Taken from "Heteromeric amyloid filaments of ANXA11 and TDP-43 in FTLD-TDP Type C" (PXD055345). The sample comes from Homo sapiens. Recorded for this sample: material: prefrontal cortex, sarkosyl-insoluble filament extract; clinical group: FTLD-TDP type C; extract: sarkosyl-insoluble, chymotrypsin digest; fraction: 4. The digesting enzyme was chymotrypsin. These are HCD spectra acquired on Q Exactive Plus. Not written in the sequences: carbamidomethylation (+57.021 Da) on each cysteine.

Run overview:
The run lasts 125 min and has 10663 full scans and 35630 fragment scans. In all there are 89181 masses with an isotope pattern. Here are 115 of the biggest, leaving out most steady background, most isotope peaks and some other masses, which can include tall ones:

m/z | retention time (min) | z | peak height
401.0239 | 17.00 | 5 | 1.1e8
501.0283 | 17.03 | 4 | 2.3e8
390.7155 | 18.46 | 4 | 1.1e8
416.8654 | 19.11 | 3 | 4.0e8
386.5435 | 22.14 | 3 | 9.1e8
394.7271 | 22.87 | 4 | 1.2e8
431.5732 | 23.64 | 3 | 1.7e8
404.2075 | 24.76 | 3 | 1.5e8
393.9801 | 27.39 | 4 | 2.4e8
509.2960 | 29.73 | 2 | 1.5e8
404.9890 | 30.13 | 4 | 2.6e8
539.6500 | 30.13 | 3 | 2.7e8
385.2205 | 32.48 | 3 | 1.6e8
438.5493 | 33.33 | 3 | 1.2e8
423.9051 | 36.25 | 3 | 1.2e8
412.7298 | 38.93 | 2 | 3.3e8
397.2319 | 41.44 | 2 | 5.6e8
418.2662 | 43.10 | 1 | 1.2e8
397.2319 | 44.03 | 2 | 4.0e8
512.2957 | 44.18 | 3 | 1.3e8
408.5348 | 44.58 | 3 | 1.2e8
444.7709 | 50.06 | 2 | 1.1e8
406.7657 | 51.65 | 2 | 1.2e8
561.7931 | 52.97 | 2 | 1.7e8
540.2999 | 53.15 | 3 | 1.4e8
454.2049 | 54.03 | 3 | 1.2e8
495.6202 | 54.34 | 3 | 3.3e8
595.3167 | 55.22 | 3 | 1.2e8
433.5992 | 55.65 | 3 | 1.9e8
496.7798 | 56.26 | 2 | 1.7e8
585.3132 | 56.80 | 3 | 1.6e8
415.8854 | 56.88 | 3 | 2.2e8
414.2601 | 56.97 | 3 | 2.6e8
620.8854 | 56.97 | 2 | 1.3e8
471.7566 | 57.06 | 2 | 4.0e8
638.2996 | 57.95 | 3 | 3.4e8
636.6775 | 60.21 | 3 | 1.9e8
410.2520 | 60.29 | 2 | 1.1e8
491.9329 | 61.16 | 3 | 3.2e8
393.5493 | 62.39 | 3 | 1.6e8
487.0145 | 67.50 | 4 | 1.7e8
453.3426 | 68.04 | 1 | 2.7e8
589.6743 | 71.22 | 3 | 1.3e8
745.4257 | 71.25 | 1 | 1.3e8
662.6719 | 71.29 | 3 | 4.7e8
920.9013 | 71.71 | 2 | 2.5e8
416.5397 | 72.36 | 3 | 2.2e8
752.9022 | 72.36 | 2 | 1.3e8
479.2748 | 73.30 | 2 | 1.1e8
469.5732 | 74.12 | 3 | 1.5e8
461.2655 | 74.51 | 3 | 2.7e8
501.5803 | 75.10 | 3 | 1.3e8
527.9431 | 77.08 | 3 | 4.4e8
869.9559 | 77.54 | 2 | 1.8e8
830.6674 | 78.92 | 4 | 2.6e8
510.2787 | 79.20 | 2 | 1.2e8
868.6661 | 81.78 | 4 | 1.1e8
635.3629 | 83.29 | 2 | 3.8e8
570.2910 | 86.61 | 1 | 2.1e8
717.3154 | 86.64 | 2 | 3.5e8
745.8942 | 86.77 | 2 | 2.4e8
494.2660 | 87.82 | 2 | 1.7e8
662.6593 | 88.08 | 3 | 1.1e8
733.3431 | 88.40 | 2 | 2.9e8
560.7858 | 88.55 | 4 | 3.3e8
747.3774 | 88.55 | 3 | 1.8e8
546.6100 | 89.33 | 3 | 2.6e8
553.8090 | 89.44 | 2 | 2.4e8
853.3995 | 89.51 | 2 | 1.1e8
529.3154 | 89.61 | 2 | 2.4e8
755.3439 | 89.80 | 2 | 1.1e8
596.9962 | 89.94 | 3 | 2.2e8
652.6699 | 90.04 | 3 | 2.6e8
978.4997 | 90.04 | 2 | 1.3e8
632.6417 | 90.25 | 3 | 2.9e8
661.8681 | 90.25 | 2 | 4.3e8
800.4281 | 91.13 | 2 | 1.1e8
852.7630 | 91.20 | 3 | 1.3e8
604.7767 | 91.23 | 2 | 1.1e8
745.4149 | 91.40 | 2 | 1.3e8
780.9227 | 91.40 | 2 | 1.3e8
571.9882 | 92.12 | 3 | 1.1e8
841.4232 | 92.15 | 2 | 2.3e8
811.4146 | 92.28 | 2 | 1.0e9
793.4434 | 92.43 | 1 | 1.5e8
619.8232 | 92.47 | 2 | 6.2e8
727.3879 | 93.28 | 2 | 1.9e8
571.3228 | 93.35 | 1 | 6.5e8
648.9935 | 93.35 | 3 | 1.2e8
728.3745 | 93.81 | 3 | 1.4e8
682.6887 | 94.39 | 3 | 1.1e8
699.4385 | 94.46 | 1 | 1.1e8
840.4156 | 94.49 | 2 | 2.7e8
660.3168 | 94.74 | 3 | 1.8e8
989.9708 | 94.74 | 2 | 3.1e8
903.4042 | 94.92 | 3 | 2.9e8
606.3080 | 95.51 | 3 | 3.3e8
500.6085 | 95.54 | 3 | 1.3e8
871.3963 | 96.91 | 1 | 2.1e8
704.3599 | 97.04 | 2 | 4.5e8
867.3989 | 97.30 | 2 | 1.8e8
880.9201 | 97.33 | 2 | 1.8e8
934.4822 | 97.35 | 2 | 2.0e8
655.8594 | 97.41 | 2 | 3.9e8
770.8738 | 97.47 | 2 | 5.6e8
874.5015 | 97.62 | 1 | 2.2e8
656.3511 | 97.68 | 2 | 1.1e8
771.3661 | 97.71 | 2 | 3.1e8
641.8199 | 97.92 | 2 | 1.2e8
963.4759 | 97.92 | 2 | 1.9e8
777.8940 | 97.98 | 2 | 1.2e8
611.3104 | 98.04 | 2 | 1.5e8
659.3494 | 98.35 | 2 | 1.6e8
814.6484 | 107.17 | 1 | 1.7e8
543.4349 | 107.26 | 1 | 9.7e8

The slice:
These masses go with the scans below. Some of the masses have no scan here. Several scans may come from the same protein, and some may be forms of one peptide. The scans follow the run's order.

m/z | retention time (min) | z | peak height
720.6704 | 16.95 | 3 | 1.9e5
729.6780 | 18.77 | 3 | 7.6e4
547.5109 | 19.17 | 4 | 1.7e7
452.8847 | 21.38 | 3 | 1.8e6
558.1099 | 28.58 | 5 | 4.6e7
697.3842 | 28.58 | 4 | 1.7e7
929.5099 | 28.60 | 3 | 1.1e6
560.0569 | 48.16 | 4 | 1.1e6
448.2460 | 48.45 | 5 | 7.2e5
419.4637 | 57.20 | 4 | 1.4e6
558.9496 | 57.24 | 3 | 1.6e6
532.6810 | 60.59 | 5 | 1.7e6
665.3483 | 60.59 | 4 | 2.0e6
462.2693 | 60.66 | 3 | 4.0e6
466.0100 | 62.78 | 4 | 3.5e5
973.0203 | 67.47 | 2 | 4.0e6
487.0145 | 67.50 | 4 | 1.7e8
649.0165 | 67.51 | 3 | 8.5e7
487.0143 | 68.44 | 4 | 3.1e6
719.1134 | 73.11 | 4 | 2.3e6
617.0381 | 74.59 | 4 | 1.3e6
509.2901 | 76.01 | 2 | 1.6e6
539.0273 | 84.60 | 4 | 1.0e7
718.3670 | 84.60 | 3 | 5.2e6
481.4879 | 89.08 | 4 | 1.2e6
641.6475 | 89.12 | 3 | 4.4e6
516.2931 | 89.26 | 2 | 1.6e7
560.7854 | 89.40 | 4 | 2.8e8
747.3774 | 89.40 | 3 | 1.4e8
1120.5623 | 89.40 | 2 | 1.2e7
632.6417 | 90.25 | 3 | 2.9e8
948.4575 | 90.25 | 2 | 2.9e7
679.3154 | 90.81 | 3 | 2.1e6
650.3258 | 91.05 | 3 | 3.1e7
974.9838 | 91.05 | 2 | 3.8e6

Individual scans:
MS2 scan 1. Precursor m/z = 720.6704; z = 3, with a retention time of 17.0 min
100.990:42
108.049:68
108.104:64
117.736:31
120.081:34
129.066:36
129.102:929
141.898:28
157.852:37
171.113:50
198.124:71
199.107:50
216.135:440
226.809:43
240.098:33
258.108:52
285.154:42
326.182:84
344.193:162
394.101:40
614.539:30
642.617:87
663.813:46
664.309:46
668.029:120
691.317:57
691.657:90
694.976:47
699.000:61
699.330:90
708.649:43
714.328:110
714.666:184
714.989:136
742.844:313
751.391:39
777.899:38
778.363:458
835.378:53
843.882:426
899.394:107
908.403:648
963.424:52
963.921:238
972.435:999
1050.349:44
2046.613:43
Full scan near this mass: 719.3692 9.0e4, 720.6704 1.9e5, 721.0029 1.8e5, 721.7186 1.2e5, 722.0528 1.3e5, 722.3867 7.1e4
Leading candidate: SKQEMASASSSQRGRSGSGNF as its M+1 isotope, 90%
Marked peaks: 972.435 y19++, 908.403 y18++, 778.363 y16++, 216.135 b2, 843.882 y17++, 742.844 y15++, 963.921 y19-NH3++, 714.666 prec-NH3+++, 344.193 b3, 714.328 prec-H2O+++, 899.394 y18-H2O++, 699.330 y14++, 326.182 b3-H2O, 198.124 b2-H2O, 835.378 y17-NH3++, 258.108 internal QE, 963.424 y19-H2O++, 199.107 b2-NH3, 664.309 y13++ isotope, 663.813 y13++, 120.081 imm F, 240.098 internal QE-H2O

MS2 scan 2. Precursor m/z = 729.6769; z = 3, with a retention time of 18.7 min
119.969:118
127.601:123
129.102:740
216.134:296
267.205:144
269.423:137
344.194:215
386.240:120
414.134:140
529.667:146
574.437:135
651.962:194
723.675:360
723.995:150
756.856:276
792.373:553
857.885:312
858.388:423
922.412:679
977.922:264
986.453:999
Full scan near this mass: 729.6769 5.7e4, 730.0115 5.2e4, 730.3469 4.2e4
Leading candidate: SKQEMASASSSQR[Dimethyl]GRSGSGNF, 15% or SKQEMASASSSQRGR[Dimethyl]SGSGNF, 15% or something else, 70%
Marked peaks (top candidate): 986.453 y19++, 922.412 y18++, 792.373 y16++, 858.388 y17++ isotope, 723.675 prec-H2O+++, 857.885 y17++, 216.134 b2, 756.856 y15++, 977.922 y19-NH3++, 344.194 b3, 723.995 prec-NH3+++

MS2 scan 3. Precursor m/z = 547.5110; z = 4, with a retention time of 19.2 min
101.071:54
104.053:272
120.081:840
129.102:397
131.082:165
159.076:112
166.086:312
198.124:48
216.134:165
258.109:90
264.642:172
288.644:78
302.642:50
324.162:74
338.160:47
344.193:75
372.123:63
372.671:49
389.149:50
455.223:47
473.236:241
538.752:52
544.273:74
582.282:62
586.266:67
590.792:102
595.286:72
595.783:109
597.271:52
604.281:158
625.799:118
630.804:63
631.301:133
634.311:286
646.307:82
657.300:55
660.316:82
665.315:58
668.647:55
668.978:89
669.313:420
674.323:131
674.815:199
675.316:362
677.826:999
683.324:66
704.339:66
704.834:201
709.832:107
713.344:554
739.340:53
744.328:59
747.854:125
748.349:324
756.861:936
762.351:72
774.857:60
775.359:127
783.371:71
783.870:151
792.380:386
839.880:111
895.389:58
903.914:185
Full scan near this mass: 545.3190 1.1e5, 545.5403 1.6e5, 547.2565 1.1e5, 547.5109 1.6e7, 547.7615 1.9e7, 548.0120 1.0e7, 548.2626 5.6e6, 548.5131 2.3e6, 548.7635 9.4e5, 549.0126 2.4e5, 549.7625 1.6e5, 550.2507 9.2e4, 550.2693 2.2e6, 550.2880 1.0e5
Leading candidate: SKQEMASASSSQR[Dimethyl]GRSGSGNF, 40% or SKQEMASASSSQRGR[Dimethyl]SGSGNF, 40% or something else, 20%
Marked peaks (top candidate): 677.826 y13++, 756.861 y15++, 120.081 imm F, 713.344 y14++, 669.313 y13-NH3++, 792.380 y16++, 675.316 b6, 748.349 y15-NH3++, 166.086 y1, 634.311 y12++, 104.053 imm M, 473.236 b4, 704.834 y14-NH3++, 131.082 internal AS-CO, 216.134 b2, 604.281 b5, 783.870 y16-NH3++, 747.854 y15-H2O++, 625.799 y12-NH3++, 159.076 internal AS, 590.792 y11++, 258.109 internal QE, 344.193 b3, 762.351 b7, 783.371 y16-H2O++, 586.266 b5-H2O, 704.339 y14-H2O++, 582.282 y11-NH3++, 744.328 b7-H2O, 657.300 b6-H2O, 101.071 imm Q, 302.642 b5++, 389.149 internal QEM, 372.671 b7-H2O++, 198.124 b2-H2O, 455.223 b4-H2O, 338.160 b6++

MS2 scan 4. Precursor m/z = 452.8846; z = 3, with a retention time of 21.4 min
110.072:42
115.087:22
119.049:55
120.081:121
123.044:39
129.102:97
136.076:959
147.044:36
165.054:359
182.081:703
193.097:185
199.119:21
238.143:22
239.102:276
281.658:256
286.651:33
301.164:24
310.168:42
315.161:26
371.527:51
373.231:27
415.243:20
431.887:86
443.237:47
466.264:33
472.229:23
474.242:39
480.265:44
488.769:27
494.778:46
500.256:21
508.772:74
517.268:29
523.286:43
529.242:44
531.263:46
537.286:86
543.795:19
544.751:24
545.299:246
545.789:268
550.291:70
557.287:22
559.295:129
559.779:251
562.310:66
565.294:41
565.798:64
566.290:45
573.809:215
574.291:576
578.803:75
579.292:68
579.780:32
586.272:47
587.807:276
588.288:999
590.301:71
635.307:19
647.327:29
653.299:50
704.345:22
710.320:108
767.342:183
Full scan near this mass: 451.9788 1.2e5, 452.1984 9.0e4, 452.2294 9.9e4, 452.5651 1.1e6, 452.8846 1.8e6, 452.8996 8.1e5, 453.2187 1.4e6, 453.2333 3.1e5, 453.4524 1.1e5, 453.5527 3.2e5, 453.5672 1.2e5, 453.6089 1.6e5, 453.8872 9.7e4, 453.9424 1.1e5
Leading candidate: SGR[Dimethyl]GGFGGSRGGGGY, 80% or something else, 20%
Marked peaks: 588.288 b14++, 136.076 imm Y, 182.081 y1, 239.102 y2, 559.779 b13++, 767.342 y9, 120.081 imm F, 710.320 y8, 590.301 b6, 562.310 a6, 653.299 y7, 443.237 b5, 531.263 b12++, 474.242 b10++, 286.651 b6-H2O++, 579.780 b14-NH3++, 647.327 b7, 315.161 b7-H2O++, 301.164 internal GSR, 704.345 b8, 415.243 a5, 635.307 y14++

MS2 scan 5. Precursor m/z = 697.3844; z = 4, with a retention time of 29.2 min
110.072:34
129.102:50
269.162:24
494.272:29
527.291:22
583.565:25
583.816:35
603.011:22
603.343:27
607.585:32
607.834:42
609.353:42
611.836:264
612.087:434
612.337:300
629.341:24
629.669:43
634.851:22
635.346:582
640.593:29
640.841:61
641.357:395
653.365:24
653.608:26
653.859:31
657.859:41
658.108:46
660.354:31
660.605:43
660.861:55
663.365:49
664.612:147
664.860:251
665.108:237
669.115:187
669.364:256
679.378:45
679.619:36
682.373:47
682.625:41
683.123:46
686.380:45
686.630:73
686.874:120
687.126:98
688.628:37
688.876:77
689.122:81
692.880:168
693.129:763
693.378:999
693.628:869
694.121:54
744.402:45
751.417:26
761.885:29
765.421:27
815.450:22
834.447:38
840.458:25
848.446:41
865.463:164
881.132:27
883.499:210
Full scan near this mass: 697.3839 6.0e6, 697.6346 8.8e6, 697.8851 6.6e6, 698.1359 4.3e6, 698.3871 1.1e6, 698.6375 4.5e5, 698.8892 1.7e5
Leading candidate: KVDGRVVEPKRAVSREDSQRPGAHL, 90%
Marked peaks: 693.378 prec-NH3++++ isotope, 693.628 prec-NH3++++ 2nd isotope, 693.129 prec-NH3++++, 635.346 y17+++, 612.087 y22++++ isotope, 641.357 b17+++, 612.337 y22++++ 2nd isotope, 611.836 y22++++, 883.499 b8, 692.880 prec-H2O++++, 865.463 y8, 640.841 y23++++ isotope, 744.402 y20+++, 848.446 y8-NH3, 110.072 imm H, 494.272 y5, 640.593 y23++++, 761.885 y14++, 603.343 b16+++ isotope, 269.162 y2, 603.011 b16+++, 815.450 y22+++

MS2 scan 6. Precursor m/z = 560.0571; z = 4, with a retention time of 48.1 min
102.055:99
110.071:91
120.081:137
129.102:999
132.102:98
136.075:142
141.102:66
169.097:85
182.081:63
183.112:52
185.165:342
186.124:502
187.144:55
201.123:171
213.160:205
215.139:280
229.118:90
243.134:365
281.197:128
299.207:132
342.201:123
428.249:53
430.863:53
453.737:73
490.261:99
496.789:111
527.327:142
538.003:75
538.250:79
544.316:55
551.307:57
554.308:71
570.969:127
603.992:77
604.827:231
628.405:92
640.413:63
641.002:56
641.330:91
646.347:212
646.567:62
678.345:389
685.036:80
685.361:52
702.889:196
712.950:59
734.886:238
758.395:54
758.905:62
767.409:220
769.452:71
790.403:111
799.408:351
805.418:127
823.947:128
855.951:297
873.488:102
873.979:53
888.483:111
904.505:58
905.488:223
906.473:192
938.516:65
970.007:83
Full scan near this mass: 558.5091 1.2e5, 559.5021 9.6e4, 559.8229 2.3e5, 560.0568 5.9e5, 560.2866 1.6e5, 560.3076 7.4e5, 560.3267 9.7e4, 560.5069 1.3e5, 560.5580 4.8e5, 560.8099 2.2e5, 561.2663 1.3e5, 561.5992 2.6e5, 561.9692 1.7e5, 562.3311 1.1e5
Leading candidate: GKIEVIEIM[Oxidation]TDRGSGKKRGF, 99%
Marked peaks: 186.124 b2, 678.345 y12++, 243.134 internal IE, 799.408 y14++, 185.165 internal VI-CO, 855.951 y15++, 215.139 internal IE-CO, 734.886 y13++, 604.827 y11++, 905.488 y16++, 767.409 y14-CH4SO++, 646.347 y12-CH4SO++, 213.160 internal VI, 702.889 y13-CH4SO++, 201.123 internal EV-CO, 120.081 imm F, 299.207 b3, 823.947 y15-CH4SO++, 281.197 b3-H2O, 570.969 y15+++, 342.201 internal IEV, 496.789 y9++, 790.403 y14-H2O++, 873.488 y16-CH4SO++, 102.055 imm E, 490.261 y13+++, 229.118 internal EV, 169.097 b2-NH3, 970.007 y17++, 603.992 y16+++, 769.452 b7, 554.308 y10++, 141.102 b3-H2O++, 428.249 b4

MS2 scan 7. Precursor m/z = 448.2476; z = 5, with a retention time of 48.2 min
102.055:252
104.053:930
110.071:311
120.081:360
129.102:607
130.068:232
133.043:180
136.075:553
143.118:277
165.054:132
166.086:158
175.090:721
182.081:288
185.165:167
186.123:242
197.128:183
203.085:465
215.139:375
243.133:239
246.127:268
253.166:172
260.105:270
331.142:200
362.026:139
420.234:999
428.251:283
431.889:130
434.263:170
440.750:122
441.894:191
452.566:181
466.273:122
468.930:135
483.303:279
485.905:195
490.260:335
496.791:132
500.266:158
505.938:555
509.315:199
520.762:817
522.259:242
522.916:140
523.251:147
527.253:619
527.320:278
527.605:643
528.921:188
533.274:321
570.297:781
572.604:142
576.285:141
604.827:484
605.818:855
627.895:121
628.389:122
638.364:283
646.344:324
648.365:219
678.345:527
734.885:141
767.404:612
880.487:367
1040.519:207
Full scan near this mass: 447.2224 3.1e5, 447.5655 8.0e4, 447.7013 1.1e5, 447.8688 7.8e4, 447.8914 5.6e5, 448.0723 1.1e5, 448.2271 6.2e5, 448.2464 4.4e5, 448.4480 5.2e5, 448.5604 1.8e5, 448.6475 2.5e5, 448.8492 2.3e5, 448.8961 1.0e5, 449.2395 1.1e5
The same neutral mass as scan 6, in a different charge state and at about the same time. The peaks in common include scan 6's b2, b4, y9++, y11++, y12++, y13++ and y13+++.
Leading candidate: GKIEVIEIM[Oxidation]TDRGSGKKRGF, 90%
Marked peaks: 104.053 imm M, 678.345 y12++, 604.827 y11++, 120.081 imm F, 490.260 y13+++, 646.344 y12-CH4SO++, 533.274 y14+++, 428.251 b4, 527.320 b5, 102.055 imm E, 186.123 b2, 452.566 y12+++, 166.086 y1, 734.885 y13++, 496.791 y9++

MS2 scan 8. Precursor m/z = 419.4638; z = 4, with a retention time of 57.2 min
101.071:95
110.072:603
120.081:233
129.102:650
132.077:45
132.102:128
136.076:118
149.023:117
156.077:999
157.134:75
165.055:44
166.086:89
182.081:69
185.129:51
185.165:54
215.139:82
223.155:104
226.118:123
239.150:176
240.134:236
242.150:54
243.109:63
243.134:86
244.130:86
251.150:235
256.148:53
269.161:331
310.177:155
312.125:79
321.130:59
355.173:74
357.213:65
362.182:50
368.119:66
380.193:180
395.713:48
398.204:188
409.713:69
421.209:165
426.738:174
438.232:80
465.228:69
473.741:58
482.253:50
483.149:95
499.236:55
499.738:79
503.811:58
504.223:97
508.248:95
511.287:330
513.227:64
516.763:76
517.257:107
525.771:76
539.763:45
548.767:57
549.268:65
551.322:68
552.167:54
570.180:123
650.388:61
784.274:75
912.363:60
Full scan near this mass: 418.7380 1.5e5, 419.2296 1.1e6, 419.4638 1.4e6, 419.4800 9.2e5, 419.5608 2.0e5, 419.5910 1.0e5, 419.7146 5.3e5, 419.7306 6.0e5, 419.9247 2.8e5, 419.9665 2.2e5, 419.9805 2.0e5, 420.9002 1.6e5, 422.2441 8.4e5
Leading candidate: DDHDSVDKIVIQKY, 99%
Marked peaks: 110.072 imm H, 421.209 y3-NH3, 310.177 y2, 570.180 b5, 136.076 imm Y, 504.223 b9-H2O++, 483.149 b4, 101.071 imm Q, 438.232 y3, 784.274 b7, 182.081 y1, 551.322 y4, 368.119 b3, 357.213 internal DKI, 513.227 b9++, 650.388 y5, 912.363 b8, 552.167 b5-H2O

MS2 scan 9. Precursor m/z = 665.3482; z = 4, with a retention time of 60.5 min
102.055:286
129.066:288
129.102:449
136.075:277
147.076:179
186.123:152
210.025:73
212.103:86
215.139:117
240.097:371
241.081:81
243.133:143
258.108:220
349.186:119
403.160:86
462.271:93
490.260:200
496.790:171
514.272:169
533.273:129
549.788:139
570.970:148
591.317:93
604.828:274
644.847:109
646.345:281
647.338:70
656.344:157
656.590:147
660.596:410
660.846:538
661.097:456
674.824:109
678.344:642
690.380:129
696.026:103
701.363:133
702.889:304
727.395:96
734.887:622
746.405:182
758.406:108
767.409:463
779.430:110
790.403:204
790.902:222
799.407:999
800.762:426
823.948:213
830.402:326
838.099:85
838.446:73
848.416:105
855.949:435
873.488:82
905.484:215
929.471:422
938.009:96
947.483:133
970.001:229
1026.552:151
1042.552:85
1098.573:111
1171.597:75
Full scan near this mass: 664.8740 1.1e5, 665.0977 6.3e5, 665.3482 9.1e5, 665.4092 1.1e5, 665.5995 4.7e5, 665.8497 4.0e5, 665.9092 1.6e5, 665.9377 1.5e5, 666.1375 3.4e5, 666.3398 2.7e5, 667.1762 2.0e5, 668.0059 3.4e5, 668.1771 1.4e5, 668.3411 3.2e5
Leading candidate: EQYGKIEVIEIM[Oxidation]TDRGSGKKRGF as its M+1 isotope, 99%
Marked peaks: 799.407 y14++, 678.344 y12++, 734.887 y13++, 660.846 prec-NH3++++, 767.409 y14-CH4SO++, 661.097 prec-NH3++++ isotope, 855.949 y15++, 800.762 y21+++, 929.471 b8-H2O, 660.596 prec-H2O++++, 240.097 b2-H2O, 830.402 b7-H2O, 702.889 y13-CH4SO++, 102.055 a1, 646.345 y12-CH4SO++, 136.075 imm Y, 604.828 y11++, 970.001 y17++, 790.902 y14-NH3++, 258.108 b2, 905.484 y16++, 823.948 y15-CH4SO++, 790.403 y14-H2O++, 490.260 y13+++, 746.405 y20+++, 496.790 y9++, 186.123 internal GK, 1026.552 y18++, 570.970 y15+++, 243.133 internal IE, 701.363 b6-H2O, 947.483 b8, 533.273 y14+++, 349.186 internal YGK, 215.139 internal IE-CO, 848.416 b7, 938.009 y17-CH4SO++, 727.395 y19+++, 462.271 internal YGKI, 403.160 b3-H2O, 1042.552 b9-H2O, 873.488 y16-CH4SO++, 241.081 b2-NH3, 1171.597 b10-H2O

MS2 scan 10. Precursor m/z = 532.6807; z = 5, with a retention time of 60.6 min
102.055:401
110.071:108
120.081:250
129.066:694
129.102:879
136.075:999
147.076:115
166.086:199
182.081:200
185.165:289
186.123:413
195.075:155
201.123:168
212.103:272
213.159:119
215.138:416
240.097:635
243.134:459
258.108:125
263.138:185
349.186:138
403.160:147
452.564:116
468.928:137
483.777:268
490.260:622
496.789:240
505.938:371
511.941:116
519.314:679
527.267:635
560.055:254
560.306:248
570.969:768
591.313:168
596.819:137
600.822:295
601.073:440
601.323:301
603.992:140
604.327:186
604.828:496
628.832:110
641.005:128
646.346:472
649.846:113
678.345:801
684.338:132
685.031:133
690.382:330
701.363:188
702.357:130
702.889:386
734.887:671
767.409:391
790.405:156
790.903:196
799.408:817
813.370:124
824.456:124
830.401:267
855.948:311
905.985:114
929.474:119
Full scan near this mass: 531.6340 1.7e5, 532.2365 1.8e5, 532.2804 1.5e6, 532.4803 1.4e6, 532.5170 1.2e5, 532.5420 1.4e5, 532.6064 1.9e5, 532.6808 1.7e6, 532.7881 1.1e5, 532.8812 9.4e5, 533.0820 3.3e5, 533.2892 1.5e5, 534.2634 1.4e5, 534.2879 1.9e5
Leading candidate: EQYGKIEVIEIM[Oxidation]TDRGSGKKRGF as its M+2 isotope, 90%
Marked peaks: 136.075 imm Y, 799.408 y14++, 678.345 y12++, 570.969 y15+++, 734.887 y13++, 240.097 b2-H2O, 490.260 y13+++, 604.828 y11++, 646.346 y12-CH4SO++, 243.134 internal IE, 215.138 internal IE-CO, 186.123 internal GK, 102.055 a1, 767.409 y14-CH4SO++, 702.889 y13-CH4SO++, 855.948 y15++, 185.165 internal VI-CO, 830.401 b7-H2O, 120.081 imm F, 496.789 y9++, 166.086 y1, 790.903 y14-H2O++ isotope, 701.363 b6-H2O, 604.327 y16+++ isotope, 790.405 y14-H2O++, 403.160 b3-H2O, 603.992 y16+++, 349.186 internal YGK, 258.108 b2, 929.474 b8-H2O, 213.159 internal VI, 452.564 y12+++

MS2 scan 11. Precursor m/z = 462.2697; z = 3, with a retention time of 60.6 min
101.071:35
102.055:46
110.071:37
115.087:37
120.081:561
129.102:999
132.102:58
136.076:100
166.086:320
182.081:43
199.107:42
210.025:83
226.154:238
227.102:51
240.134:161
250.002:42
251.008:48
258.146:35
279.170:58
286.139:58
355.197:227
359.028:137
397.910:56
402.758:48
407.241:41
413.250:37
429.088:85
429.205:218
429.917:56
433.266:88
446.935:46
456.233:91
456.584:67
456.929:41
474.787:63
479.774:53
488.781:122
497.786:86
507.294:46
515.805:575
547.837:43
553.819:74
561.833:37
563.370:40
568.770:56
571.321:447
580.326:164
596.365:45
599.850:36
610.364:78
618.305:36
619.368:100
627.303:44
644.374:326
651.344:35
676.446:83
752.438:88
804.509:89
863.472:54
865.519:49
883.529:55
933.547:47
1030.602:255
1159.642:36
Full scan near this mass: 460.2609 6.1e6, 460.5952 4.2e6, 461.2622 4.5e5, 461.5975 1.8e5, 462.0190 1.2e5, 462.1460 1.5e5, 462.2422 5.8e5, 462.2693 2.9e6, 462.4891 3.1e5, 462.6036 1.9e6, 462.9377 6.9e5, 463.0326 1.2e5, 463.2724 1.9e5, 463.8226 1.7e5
Leading candidate: PKEPEQLRKLF, 99%
Marked peaks: 515.805 y8++, 120.081 imm F, 571.321 y9-H2O++, 644.374 y10++, 166.086 y1, 1030.602 y8, 226.154 b2, 355.197 b3, 580.326 y9++, 240.134 internal KE-H2O, 804.509 y6, 752.438 internal PEQLRK, 676.446 y5, 610.364 b10++, 553.819 b9++, 279.170 y2, 429.917 y10+++, 227.102 internal EP, 402.758 y6++, 933.547 y7, 507.294 y8-NH3++, 102.055 imm E, 199.107 internal EP-CO, 563.370 y4, 1159.642 y9, 258.146 internal KE, 101.071 imm Q

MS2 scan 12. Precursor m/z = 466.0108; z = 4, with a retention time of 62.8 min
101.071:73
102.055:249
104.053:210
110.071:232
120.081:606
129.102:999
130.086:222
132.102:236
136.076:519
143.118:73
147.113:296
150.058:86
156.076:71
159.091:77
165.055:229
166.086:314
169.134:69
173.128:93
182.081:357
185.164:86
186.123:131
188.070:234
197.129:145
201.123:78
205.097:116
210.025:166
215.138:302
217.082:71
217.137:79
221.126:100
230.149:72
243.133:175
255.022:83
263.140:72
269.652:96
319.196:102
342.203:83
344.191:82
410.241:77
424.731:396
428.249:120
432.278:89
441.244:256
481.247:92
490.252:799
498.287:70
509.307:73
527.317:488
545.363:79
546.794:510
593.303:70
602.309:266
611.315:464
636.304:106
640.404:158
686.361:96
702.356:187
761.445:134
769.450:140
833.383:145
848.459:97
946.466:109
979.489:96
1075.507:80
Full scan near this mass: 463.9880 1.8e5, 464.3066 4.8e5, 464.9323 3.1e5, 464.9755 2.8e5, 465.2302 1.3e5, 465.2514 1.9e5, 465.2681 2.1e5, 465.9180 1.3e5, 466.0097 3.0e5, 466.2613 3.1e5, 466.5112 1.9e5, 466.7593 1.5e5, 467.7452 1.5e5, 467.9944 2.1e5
Relative to scan 6, this peptide measures about 376.19 Da lighter. Recurring here: scan 6's b2, b4 and b7. Shifted by that mass, divided by the ion's charge: scan 6's y12++ to 490.252 (y9++ here), y13++ to 546.794 (y10++ here), y14++ to 611.315 (y11++ here).
Leading candidate: GKIEVIEIMTDRGSGKK, 99%
Marked peaks: 129.102 y1-H2O, 490.252 y9++, 546.794 y10++, 527.317 b5, 611.315 y11++, 424.731 y8++, 147.113 y1, 602.309 y11-H2O++, 102.055 imm E, 130.086 y1-NH3, 104.053 imm M, 640.404 b6, 769.450 b7, 186.123 b2, 428.249 b4, 848.459 y8, 979.489 y9, 481.247 y9-H2O++, 342.203 internal IEV, 410.241 b4-H2O, 509.307 b5-H2O, 498.287 b9-H2O++

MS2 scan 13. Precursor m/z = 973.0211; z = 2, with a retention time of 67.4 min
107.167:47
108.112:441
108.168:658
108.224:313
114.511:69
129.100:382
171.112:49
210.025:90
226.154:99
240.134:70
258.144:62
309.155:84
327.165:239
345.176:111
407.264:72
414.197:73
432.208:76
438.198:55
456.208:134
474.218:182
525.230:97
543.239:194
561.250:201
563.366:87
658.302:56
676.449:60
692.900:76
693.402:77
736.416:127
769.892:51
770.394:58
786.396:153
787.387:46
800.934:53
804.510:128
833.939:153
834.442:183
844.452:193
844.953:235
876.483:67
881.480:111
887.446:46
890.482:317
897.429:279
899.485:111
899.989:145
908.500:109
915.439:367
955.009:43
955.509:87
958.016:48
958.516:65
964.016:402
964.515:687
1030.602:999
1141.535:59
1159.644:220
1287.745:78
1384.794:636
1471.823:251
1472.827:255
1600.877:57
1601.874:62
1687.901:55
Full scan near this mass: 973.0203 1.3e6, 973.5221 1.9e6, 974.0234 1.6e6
Compared with scan 11, the neutral mass is about 560.24 Da heavier. Recurring here: that scan's y4, y5, y6, y8 and y9. Moved by the same mass, divided by the ion's charge: that scan's b2 to 786.396 (b7 here), b3 to 915.439 (b8 here), b9++ to 833.939 (b14++ here), b10++ to 890.482 (b15++ here).
Leading candidate: [Acetyl]-SKSESPKEPEQLRKLF, 99%
Marked peaks: 1030.602 y8, 964.515 prec-NH3++, 1384.794 y11, 964.016 prec-H2O++, 915.439 b8, 890.482 b15++, 897.429 b8-H2O, 1472.827 y12 isotope, 1471.823 y12, 327.165 b3-H2O, 844.953 y14++ isotope, 1159.644 y9, 561.250 b5, 543.239 b5-H2O, 844.452 y14++, 834.442 b14++ isotope, 474.218 b4, 833.939 b14++, 786.396 b7, 899.989 y15-NH3++, 456.208 b4-H2O, 804.510 y6, 736.416 y12++, 881.480 b15-H2O++, 345.176 b3, 908.500 y15++, 226.154 internal PK, 563.366 y4, 1287.745 y10, 693.402 y11++ isotope, 692.900 y11++, 432.208 internal KSES, 407.264 y3, 240.134 b2-H2O, 1601.874 y13 isotope, 258.144 b2, 676.449 y5, 1141.535 b10, 770.394 b13++ isotope, 1600.877 y13, 658.302 b6, 1687.901 y14, 800.934 y13++, 769.892 b13++, 887.446 a8

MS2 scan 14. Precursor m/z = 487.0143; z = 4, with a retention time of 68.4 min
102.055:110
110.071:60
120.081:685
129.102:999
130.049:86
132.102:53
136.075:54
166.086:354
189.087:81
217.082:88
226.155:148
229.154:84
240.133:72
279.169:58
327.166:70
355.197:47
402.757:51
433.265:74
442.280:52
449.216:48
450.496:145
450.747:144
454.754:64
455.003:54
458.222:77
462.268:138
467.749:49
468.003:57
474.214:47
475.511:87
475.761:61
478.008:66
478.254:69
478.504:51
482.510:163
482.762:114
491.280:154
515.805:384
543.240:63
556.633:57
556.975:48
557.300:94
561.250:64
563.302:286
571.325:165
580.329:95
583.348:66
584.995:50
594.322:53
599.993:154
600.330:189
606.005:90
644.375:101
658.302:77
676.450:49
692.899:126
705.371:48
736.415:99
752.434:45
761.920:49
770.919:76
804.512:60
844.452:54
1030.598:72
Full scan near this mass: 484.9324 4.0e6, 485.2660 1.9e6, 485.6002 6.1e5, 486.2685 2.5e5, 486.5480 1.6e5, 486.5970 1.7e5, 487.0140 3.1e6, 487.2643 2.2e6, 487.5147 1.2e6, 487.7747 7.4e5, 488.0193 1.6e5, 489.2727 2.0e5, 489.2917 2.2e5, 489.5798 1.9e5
Same neutral mass as scan 13, in a different charge state. Shared peaks include scan 13's b5, b6, y5, y6, y8, y11++, y12++ and y14++.
Leading candidate: [Acetyl]-SKSESPKEPEQLRKLF, 99%
Marked peaks: 120.081 imm F, 515.805 y8++, 166.086 y1, 563.302 y14+++, 571.325 y9-H2O++, 482.510 prec-H2O++++, 491.280 y12+++, 226.155 y5+++, 462.268 y11+++, 692.899 y11++, 482.762 prec-NH3++++, 102.055 a1, 644.375 y10++, 736.415 y12++, 580.329 y9++, 606.005 y15+++, 217.082 internal SE, 130.049 b1, 189.087 internal SE-CO, 658.302 b6, 458.222 b8++, 240.133 b2-H2O, 1030.598 y8, 327.166 b3-H2O, 454.754 y15++++, 561.250 b5, 543.240 b5-H2O, 804.512 y6, 279.169 y2, 844.452 y14++, 455.003 y15++++ isotope, 402.757 y6++, 676.450 y5, 449.216 b8-H2O++, 355.197 internal PKE, 474.214 b4, 752.434 internal PEQLRK

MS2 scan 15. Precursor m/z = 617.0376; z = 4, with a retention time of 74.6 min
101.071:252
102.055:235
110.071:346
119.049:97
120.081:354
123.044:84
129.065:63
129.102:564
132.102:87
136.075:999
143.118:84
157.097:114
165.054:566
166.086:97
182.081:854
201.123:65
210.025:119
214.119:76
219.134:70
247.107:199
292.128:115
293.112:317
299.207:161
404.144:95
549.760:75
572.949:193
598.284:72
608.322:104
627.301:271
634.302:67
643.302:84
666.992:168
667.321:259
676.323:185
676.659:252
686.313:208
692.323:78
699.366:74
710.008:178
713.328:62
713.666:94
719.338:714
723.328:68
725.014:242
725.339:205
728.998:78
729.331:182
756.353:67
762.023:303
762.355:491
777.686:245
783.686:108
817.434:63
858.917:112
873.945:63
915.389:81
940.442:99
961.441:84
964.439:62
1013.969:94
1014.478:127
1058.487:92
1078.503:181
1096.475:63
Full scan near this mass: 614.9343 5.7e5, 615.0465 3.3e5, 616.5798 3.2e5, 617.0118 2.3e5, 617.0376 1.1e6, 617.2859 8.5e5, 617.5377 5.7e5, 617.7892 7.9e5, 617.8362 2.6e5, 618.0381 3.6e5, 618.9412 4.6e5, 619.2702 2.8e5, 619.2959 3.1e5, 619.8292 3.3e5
Leading candidate: VGGIKEDTEEHHLRDYFEQY, 99%
Marked peaks: 136.075 imm Y, 182.081 y1, 719.338 b18+++, 129.102 a2, 762.355 b19+++ isotope, 120.081 imm F, 110.071 imm H, 293.112 y2-NH3, 762.023 b19+++, 627.301 b16+++, 101.071 imm Q, 676.659 b17+++ isotope, 102.055 imm E, 572.949 b15+++, 676.323 b17+++, 1078.503 b18++, 299.207 internal GIK, 292.128 y2-H2O, 157.097 b2, 858.917 b15++, 940.442 b16++, 214.119 b3, 699.366 b7, 598.284 b11++

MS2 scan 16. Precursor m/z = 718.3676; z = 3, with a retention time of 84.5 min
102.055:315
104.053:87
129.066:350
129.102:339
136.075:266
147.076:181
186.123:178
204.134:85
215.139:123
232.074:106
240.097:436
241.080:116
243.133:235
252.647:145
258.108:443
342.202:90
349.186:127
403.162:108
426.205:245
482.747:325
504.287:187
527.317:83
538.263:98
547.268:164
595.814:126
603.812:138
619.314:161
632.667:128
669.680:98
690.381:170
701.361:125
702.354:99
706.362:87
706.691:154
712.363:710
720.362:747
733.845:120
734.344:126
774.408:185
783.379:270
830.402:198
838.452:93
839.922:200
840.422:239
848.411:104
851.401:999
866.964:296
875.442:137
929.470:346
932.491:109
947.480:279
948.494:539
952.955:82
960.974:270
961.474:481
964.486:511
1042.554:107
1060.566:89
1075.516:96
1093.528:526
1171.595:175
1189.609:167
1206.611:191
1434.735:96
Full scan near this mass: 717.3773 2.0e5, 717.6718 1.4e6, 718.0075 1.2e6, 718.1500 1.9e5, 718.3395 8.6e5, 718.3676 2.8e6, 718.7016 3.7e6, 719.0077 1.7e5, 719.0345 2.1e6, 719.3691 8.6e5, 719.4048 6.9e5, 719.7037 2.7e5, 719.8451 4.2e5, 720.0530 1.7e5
Leading candidate: EQYGKIEVIEIMTDRGSGK, 99%
Marked peaks: 851.401 y8, 720.362 y7, 712.363 prec-H2O+++, 948.494 y17++, 1093.528 y10, 964.486 y9, 258.108 b2, 240.097 b2-H2O, 929.470 b8-H2O, 129.102 y1-H2O, 482.747 y9++, 102.055 a1, 866.964 y16++, 947.480 b8, 136.075 imm Y, 426.205 y8++, 243.133 internal IE, 830.402 b7-H2O, 1206.611 y11, 504.287 y5, 774.408 y14++, 186.123 y2-H2O, 1171.595 b10-H2O, 1189.609 b10, 547.268 y10++, 619.314 y6, 252.647 y5++, 603.812 y11++, 632.667 y17+++, 349.186 internal YGK, 701.361 b6-H2O, 215.139 internal IE-CO, 241.080 b2-NH3, 403.162 b3-H2O, 1042.554 b9-H2O, 848.411 b7, 538.263 y10-H2O++, 1075.516 y10-H2O, 1434.735 y13, 838.452 y15++, 342.202 internal IEV, 1060.566 b9, 104.053 imm M, 204.134 y2

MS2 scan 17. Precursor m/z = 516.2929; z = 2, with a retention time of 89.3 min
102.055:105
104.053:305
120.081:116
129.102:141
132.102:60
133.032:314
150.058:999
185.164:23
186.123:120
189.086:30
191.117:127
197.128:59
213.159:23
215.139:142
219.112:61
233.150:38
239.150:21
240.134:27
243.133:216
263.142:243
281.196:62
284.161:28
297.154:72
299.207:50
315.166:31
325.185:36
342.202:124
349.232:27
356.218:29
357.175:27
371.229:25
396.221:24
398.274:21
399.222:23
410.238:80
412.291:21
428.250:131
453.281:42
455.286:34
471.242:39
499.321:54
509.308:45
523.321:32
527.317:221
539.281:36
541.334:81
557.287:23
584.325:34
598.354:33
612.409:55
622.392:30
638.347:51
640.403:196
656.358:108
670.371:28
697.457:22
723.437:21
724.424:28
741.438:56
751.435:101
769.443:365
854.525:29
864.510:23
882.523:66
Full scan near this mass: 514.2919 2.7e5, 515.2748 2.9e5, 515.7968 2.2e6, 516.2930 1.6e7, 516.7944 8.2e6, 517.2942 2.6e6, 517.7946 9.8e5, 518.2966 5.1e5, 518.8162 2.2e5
Compared with scan 12, the neutral mass is about 829.44 Da lighter. The peaks in common include that scan's b2, b4, b5, b6 and b7.
Leading candidate: GKIEVIEIM, 99%
Marked peaks: 150.058 y1, 769.443 b7, 104.053 imm M, 263.142 y2, 527.317 b5, 243.133 internal IE, 640.403 b6, 215.139 internal IE-CO, 428.250 b4, 342.202 internal IEV, 186.123 b2, 102.055 imm E, 751.435 b7-H2O, 410.238 b4-H2O, 882.523 b8, 281.196 b3-H2O, 612.409 a6, 499.321 a5, 299.207 b3, 509.308 b5-H2O, 471.242 internal EVIE, 455.286 internal IEVI, 622.392 b6-H2O, 356.218 internal IEI, 371.229 internal KIE, 864.510 b8-H2O, 213.159 internal VI, 185.164 internal VI-CO

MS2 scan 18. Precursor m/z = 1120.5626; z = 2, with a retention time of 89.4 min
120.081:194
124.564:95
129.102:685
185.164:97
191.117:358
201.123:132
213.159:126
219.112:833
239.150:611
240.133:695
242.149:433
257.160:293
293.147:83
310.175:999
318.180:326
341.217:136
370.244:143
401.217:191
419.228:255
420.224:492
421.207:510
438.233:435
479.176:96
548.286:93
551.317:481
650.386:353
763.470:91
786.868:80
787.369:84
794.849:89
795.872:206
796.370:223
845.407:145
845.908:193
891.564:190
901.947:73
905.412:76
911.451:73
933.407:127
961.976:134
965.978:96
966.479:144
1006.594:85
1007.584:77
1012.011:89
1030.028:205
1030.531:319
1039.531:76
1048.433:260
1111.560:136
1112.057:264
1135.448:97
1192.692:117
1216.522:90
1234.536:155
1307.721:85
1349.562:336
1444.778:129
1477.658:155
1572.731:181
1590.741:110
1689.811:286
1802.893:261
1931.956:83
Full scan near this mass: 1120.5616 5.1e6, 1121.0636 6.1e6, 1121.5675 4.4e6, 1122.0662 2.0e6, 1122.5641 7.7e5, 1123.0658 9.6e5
Relative to scan 8, this peptide measures about 565.28 Da heavier. The peaks in common include that scan's y2, y3, y4 and y5. Moved by the same mass, divided by the ion's charge: scan 8's b3 to 933.407 (b8 here), b4 to 1048.433 (b9 here), b7 to 1349.562 (b12 here), b8 to 1477.658 (b13 here), b9++ to 795.872 (b14++ here).
Leading candidate: AFVTFDDHDSVDKIVIQKY, 99%
Marked peaks: 310.175 y2, 219.112 b2, 421.207 y3-NH3, 420.224 y3-H2O, 551.317 y4, 438.233 y3, 242.149 internal IQ, 191.117 a2, 650.386 y5, 1349.562 b12, 318.180 b3, 1030.531 b18++ isotope, 257.160 internal QK, 1689.811 b15, 1112.057 prec-NH3++, 1802.893 b16, 1048.433 b9, 419.228 b4, 796.370 b14++ isotope, 795.872 b14++, 1030.028 b18++, 120.081 imm F, 845.908 b15++ isotope, 401.217 b4-H2O, 891.564 y7, 1572.731 b14-H2O, 1234.536 b11, 1477.658 b13, 845.407 b15++, 966.479 b17++ isotope, 370.244 internal IQK, 341.217 internal VIQ, 1111.560 prec-H2O++, 961.976 y16++, 201.123 internal VT, 1444.778 y12, 933.407 b8, 213.159 internal IV, 1192.692 y10, 1590.741 b14, 185.164 internal IV-CO, 479.176 internal TFDD, 965.978 b17++, 548.286 b5-H2O, 763.470 y6, 1216.522 b11-H2O, 1006.594 y8, 1307.721 y11, 787.369 b14-H2O++ isotope, 293.147 y2-NH3, 786.868 b14-H2O++, 905.412 a8, 911.451 y15++, 901.947 b16++

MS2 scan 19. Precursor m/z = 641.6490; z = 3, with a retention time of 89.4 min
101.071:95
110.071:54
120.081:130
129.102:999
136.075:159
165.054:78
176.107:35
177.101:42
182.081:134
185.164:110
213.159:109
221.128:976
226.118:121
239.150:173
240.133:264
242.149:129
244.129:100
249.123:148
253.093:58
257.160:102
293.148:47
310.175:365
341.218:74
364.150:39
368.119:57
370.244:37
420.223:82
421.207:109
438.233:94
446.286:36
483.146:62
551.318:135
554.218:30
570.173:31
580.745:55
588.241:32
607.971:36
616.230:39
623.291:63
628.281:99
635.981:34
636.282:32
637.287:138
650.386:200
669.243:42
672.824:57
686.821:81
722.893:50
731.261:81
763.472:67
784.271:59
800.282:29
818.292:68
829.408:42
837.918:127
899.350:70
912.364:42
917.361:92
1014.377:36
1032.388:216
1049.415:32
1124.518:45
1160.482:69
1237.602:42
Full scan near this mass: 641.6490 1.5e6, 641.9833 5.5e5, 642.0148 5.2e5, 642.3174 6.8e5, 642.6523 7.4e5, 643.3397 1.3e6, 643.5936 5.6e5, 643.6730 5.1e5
Relative to scan 8, the neutral mass is about 248.10 Da heavier. The peaks in common include that scan's y1, y2, y3, y4 and y5. Shifted by that mass: scan 8's b3 to 616.230 (b5 here), b4 to 731.261 (b6 here), b5 to 818.292 (b7 here), b7 to 1032.388 (b9 here), b8 to 1160.482 (b10 here).
Leading candidate: TFDDHDSVDKIVIQKY, 90%
Marked peaks: 221.128 a2, 310.175 y2, 1032.388 b9, 650.386 y5, 136.075 imm Y, 249.123 b2, 637.287 b11++, 551.318 y4, 182.081 y1, 120.081 imm F, 242.149 internal IQ, 837.918 y14++, 185.164 internal IV-CO, 421.207 y3-NH3, 213.159 internal IV, 257.160 internal QK, 244.129 internal DK, 628.281 b11-H2O++, 101.071 imm Q, 438.233 y3, 917.361 b8, 420.223 y3-H2O, 686.821 b12++, 731.261 b6, 341.218 internal VIQ, 899.350 b8-H2O, 1160.482 b10, 818.292 b7, 763.472 y6, 483.146 internal DDHD, 253.093 internal DH, 368.119 internal DDH, 580.745 b10++, 110.071 imm H, 722.893 y12++, 293.148 y2-NH3, 829.408 y14-NH3++, 364.150 b3, 616.230 b5, 370.244 internal IQK, 446.286 y7++, 1014.377 b9-H2O, 607.971 y15+++, 635.981 prec-NH3+++, 588.241 a5, 800.282 b7-H2O

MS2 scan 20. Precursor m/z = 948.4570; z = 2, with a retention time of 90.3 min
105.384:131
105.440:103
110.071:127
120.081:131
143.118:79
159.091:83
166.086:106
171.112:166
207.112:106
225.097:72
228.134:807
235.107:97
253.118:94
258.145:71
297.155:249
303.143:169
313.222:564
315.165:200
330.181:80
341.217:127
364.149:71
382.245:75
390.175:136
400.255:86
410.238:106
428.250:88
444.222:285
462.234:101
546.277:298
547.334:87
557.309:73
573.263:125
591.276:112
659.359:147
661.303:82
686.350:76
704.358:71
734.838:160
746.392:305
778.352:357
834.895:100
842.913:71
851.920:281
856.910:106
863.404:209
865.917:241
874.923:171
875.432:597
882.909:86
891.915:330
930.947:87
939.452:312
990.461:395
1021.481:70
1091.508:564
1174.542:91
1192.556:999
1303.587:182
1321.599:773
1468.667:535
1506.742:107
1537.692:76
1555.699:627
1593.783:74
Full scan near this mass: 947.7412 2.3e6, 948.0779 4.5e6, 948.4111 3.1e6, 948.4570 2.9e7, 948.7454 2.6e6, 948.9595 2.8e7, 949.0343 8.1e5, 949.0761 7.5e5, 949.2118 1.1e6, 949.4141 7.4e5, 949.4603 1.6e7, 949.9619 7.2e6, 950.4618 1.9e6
Leading candidate: IGGLSFETTDESLRSHF, 99%
Marked peaks: 1192.556 y10, 228.134 b3, 1321.599 y11, 1555.699 y13, 875.432 y7, 313.222 a4, 1091.508 y9, 1468.667 y12, 990.461 y8, 778.352 y13++, 891.915 y16++, 939.452 prec-H2O++, 746.392 y6, 546.277 y4, 865.917 b16++, 863.404 y15++, 315.165 internal GGLS, 1303.587 y11-H2O, 303.143 y2, 171.112 b2, 734.838 y12++, 659.359 y5, 390.175 y3, 120.081 imm F, 341.217 b4, 110.071 imm H, 1506.742 b14, 207.112 internal SF-CO, 410.238 b5-H2O, 856.910 b16-H2O++, 166.086 y1, 834.895 y14++, 235.107 internal SF, 1174.542 y10-H2O, 428.250 b5, 400.255 a5, 882.909 y16-H2O++, 661.303 y11++, 143.118 a2, 686.350 b7-H2O, 1537.692 y13-H2O, 1593.783 b15, 557.309 b6-H2O, 225.097 internal SH, 258.145 internal GLS, 704.358 b7, 364.149 internal SFE, 1021.481 b10

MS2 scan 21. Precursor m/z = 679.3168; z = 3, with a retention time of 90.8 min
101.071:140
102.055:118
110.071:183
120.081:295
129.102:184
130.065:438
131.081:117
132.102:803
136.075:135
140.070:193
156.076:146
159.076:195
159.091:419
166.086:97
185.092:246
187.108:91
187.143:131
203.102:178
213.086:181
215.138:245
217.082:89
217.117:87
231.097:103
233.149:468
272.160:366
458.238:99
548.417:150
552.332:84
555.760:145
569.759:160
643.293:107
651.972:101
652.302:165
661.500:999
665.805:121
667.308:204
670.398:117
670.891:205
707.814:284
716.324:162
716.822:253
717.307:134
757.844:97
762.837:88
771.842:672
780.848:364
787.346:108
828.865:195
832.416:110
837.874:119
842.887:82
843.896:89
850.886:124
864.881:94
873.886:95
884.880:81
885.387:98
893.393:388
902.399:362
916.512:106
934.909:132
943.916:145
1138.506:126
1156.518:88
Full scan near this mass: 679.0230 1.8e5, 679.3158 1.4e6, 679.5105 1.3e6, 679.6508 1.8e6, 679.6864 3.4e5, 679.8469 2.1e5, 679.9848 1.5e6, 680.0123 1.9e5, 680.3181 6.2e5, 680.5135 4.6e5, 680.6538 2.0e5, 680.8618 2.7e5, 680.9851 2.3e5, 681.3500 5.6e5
Leading candidate: ETTDESLRSHFEQWGTL, 99%
Marked peaks: 132.102 y1, 771.842 b13-H2O++, 233.149 y2, 159.091 imm W, 893.393 b15-H2O++, 272.160 y3-H2O, 780.848 b13++, 902.399 b15++, 120.081 imm F, 707.814 b12-H2O++, 716.822 b12++, 215.138 y2-H2O, 159.076 internal GT, 110.071 imm H, 213.086 b2-H2O, 203.102 a2, 652.302 b11++, 716.324 y6-NH3, 569.759 b10-H2O++, 943.916 b16-H2O++, 101.071 imm Q, 1138.506 b10-H2O, 102.055 a1, 131.081 internal GT-CO, 643.293 b11-H2O++, 231.097 b2, 458.238 y4-H2O, 873.886 b14++, 864.881 b14-H2O++, 217.082 internal TD, 843.896 y14-H2O++, 1156.518 b10

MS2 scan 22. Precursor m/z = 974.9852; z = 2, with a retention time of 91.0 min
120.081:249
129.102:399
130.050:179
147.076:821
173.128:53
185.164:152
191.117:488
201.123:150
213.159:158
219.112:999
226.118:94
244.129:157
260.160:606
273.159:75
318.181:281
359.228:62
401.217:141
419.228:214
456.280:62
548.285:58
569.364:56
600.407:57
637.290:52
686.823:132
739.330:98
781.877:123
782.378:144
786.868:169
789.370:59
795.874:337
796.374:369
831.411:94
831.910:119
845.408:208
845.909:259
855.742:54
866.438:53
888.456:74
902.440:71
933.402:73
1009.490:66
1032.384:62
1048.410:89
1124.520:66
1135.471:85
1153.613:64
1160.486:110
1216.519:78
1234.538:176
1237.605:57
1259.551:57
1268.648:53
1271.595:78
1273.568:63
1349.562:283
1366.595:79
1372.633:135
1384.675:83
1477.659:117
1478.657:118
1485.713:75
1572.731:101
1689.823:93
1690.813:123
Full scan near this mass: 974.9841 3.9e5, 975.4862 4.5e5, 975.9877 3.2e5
Compared with scan 18, the neutral mass is about 291.15 Da lighter. The peaks in common include that scan's b4, b8, b11, b12, b13, b14++, b15 and b15++. Moved by the same mass: scan 18's y3 to 147.076 (y1 here), y4 to 260.160 (y2 here), y5 to 359.228 (y3 here), y7 to 600.407 (y5 here), y12 to 1153.613 (y10 here).
Leading candidate: AFVTFDDHDSVDKIVIQ, 99%
Marked peaks: 219.112 b2, 147.076 y1, 260.160 y2, 191.117 a2, 796.374 b14++ isotope, 795.874 b14++, 1349.562 b12, 318.181 b3, 845.909 b15++ isotope, 120.081 imm F, 419.228 b4, 845.408 b15++, 130.050 y1-NH3, 1234.538 b11, 786.868 b14-H2O++, 213.159 internal IV, 244.129 internal DK, 185.164 internal IV-CO, 201.123 internal VT, 401.217 b4-H2O, 1690.813 b15 isotope, 1478.657 b13 isotope, 1477.659 b13, 1572.731 b14-H2O, 739.330 b13++, 1689.823 b15, 1135.471 b10, 1216.519 b11-H2O, 933.402 b8, 1153.613 y10, 359.228 y3, 456.280 internal VDKI, 548.285 b5-H2O, 600.407 y5, 1268.648 y11, 173.128 internal VT-CO

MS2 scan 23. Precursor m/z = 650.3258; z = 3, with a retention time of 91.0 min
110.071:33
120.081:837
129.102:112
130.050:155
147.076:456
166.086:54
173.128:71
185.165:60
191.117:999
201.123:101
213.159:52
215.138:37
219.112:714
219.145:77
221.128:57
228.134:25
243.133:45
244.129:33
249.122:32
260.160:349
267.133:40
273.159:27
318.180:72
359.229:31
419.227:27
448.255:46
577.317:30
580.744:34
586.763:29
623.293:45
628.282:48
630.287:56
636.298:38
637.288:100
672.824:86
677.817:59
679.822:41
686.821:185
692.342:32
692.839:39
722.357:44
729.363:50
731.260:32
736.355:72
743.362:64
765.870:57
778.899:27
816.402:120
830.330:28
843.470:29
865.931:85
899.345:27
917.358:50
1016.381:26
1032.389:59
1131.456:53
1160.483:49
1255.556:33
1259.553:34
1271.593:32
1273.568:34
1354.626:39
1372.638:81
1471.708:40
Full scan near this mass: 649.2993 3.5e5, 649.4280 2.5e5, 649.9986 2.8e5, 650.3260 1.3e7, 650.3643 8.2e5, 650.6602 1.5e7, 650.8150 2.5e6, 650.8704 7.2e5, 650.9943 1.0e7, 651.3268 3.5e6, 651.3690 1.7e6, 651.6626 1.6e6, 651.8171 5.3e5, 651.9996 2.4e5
The same neutral mass as scan 22, at another charge and at about the same time. The peaks in common include scan 22's b2, b3, b4, y1, y2 and y3.
Leading candidate: AFVTFDDHDSVDKIVIQ, 95%
Marked peaks: 191.117 a2, 120.081 imm F, 219.112 b2, 147.076 y1, 260.160 y2, 130.050 y1-NH3, 816.402 y14++, 201.123 internal VT, 865.931 y15++, 318.180 b3, 173.128 internal VT-CO, 185.165 internal IV-CO, 221.128 internal TF-CO, 765.870 y13++, 213.159 internal IV, 243.133 y2-NH3, 692.839 y12++ isotope, 110.071 imm H, 244.129 internal DK, 249.122 internal TF, 692.342 y12++, 359.229 y3, 577.317 y10++, 419.227 b4

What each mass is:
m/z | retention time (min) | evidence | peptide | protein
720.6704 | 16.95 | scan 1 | SKQEMASASSSQRGRSGSGNF as its M+1 isotope | HNRNPA1 (or a close relative)
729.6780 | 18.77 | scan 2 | SKQEMASASSSQR[Dimethyl]GRSGSGNF (only a guess) | HNRNPA1 (or a close relative), if the peptide is right
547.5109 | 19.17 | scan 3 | SKQEMASASSSQR[Dimethyl]GRSGSGNF (site uncertain) | HNRNPA1 (or a close relative)
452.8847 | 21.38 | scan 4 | SGR[Dimethyl]GGFGGSRGGGGY (uncertain) | HNRNPA1 (or a close relative), if the peptide is right
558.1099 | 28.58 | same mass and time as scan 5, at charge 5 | KVDGRVVEPKRAVSREDSQRPGAHL | HNRNPA1 (or a close relative)
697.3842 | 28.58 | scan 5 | KVDGRVVEPKRAVSREDSQRPGAHL | HNRNPA1 (or a close relative)
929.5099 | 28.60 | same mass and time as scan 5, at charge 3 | KVDGRVVEPKRAVSREDSQRPGAHL | HNRNPA1 (or a close relative)
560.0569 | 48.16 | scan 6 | GKIEVIEIM[Oxidation]TDRGSGKKRGF | HNRNPA1 (or a close relative)
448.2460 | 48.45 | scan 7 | GKIEVIEIM[Oxidation]TDRGSGKKRGF | HNRNPA1 (or a close relative)
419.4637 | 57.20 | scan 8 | DDHDSVDKIVIQKY | HNRNPA1 (or a close relative)
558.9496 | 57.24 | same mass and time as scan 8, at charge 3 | DDHDSVDKIVIQKY | HNRNPA1 (or a close relative)
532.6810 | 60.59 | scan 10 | EQYGKIEVIEIM[Oxidation]TDRGSGKKRGF as its M+2 isotope | HNRNPA1 (or a close relative)
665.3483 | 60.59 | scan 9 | EQYGKIEVIEIM[Oxidation]TDRGSGKKRGF as its M+1 isotope | HNRNPA1 (or a close relative)
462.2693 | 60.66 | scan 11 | PKEPEQLRKLF | HNRNPA1 (or a close relative)
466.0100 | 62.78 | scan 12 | GKIEVIEIMTDRGSGKK | HNRNPA1 (or a close relative)
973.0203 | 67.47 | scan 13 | [Acetyl]-SKSESPKEPEQLRKLF | HNRNPA1 (or a close relative)
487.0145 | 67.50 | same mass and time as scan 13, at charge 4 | [Acetyl]-SKSESPKEPEQLRKLF | HNRNPA1 (or a close relative)
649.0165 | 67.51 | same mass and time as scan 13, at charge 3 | [Acetyl]-SKSESPKEPEQLRKLF | HNRNPA1 (or a close relative)
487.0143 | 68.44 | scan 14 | [Acetyl]-SKSESPKEPEQLRKLF | HNRNPA1 (or a close relative)
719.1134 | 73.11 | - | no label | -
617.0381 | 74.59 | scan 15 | VGGIKEDTEEHHLRDYFEQY | HNRNPA1 (or a close relative)
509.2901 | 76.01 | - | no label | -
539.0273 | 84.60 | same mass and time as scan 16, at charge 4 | EQYGKIEVIEIMTDRGSGK | HNRNPA1 (or a close relative)
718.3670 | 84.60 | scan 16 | EQYGKIEVIEIMTDRGSGK | HNRNPA1 (or a close relative)
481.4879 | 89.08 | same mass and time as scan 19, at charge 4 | TFDDHDSVDKIVIQKY | HNRNPA1 (or a close relative)
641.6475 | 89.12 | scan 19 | TFDDHDSVDKIVIQKY | HNRNPA1 (or a close relative)
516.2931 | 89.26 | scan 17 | GKIEVIEIM | HNRNPA1 (or a close relative)
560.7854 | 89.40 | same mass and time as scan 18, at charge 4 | AFVTFDDHDSVDKIVIQKY | HNRNPA1 (or a close relative)
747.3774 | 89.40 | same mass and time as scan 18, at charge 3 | AFVTFDDHDSVDKIVIQKY | HNRNPA1 (or a close relative)
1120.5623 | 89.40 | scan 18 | AFVTFDDHDSVDKIVIQKY | HNRNPA1 (or a close relative)
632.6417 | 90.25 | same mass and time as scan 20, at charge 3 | IGGLSFETTDESLRSHF | HNRNPA1 (or a close relative)
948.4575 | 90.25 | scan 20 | IGGLSFETTDESLRSHF | HNRNPA1 (or a close relative)
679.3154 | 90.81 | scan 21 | ETTDESLRSHFEQWGTL | HNRNPA1 (or a close relative)
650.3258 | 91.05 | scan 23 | AFVTFDDHDSVDKIVIQ | HNRNPA1 (or a close relative)
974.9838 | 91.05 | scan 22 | AFVTFDDHDSVDKIVIQ | HNRNPA1 (or a close relative)

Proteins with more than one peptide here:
- Scans 1, 3, 5, 6, 7, 8, 9, 10, 11, 12, 13, 14, 15, 16, 17, 18, 19, 20, 21, 22 and 23: 16 peptides of Heterogeneous nuclear ribonucleoprotein A1 (HNRNPA1, P09651). These scans cover residues 2-40, 78-102, 109-167 and 182-202 of its 372 residues. Each could also come from a close relative. Scans 2 and 4 may belong here too.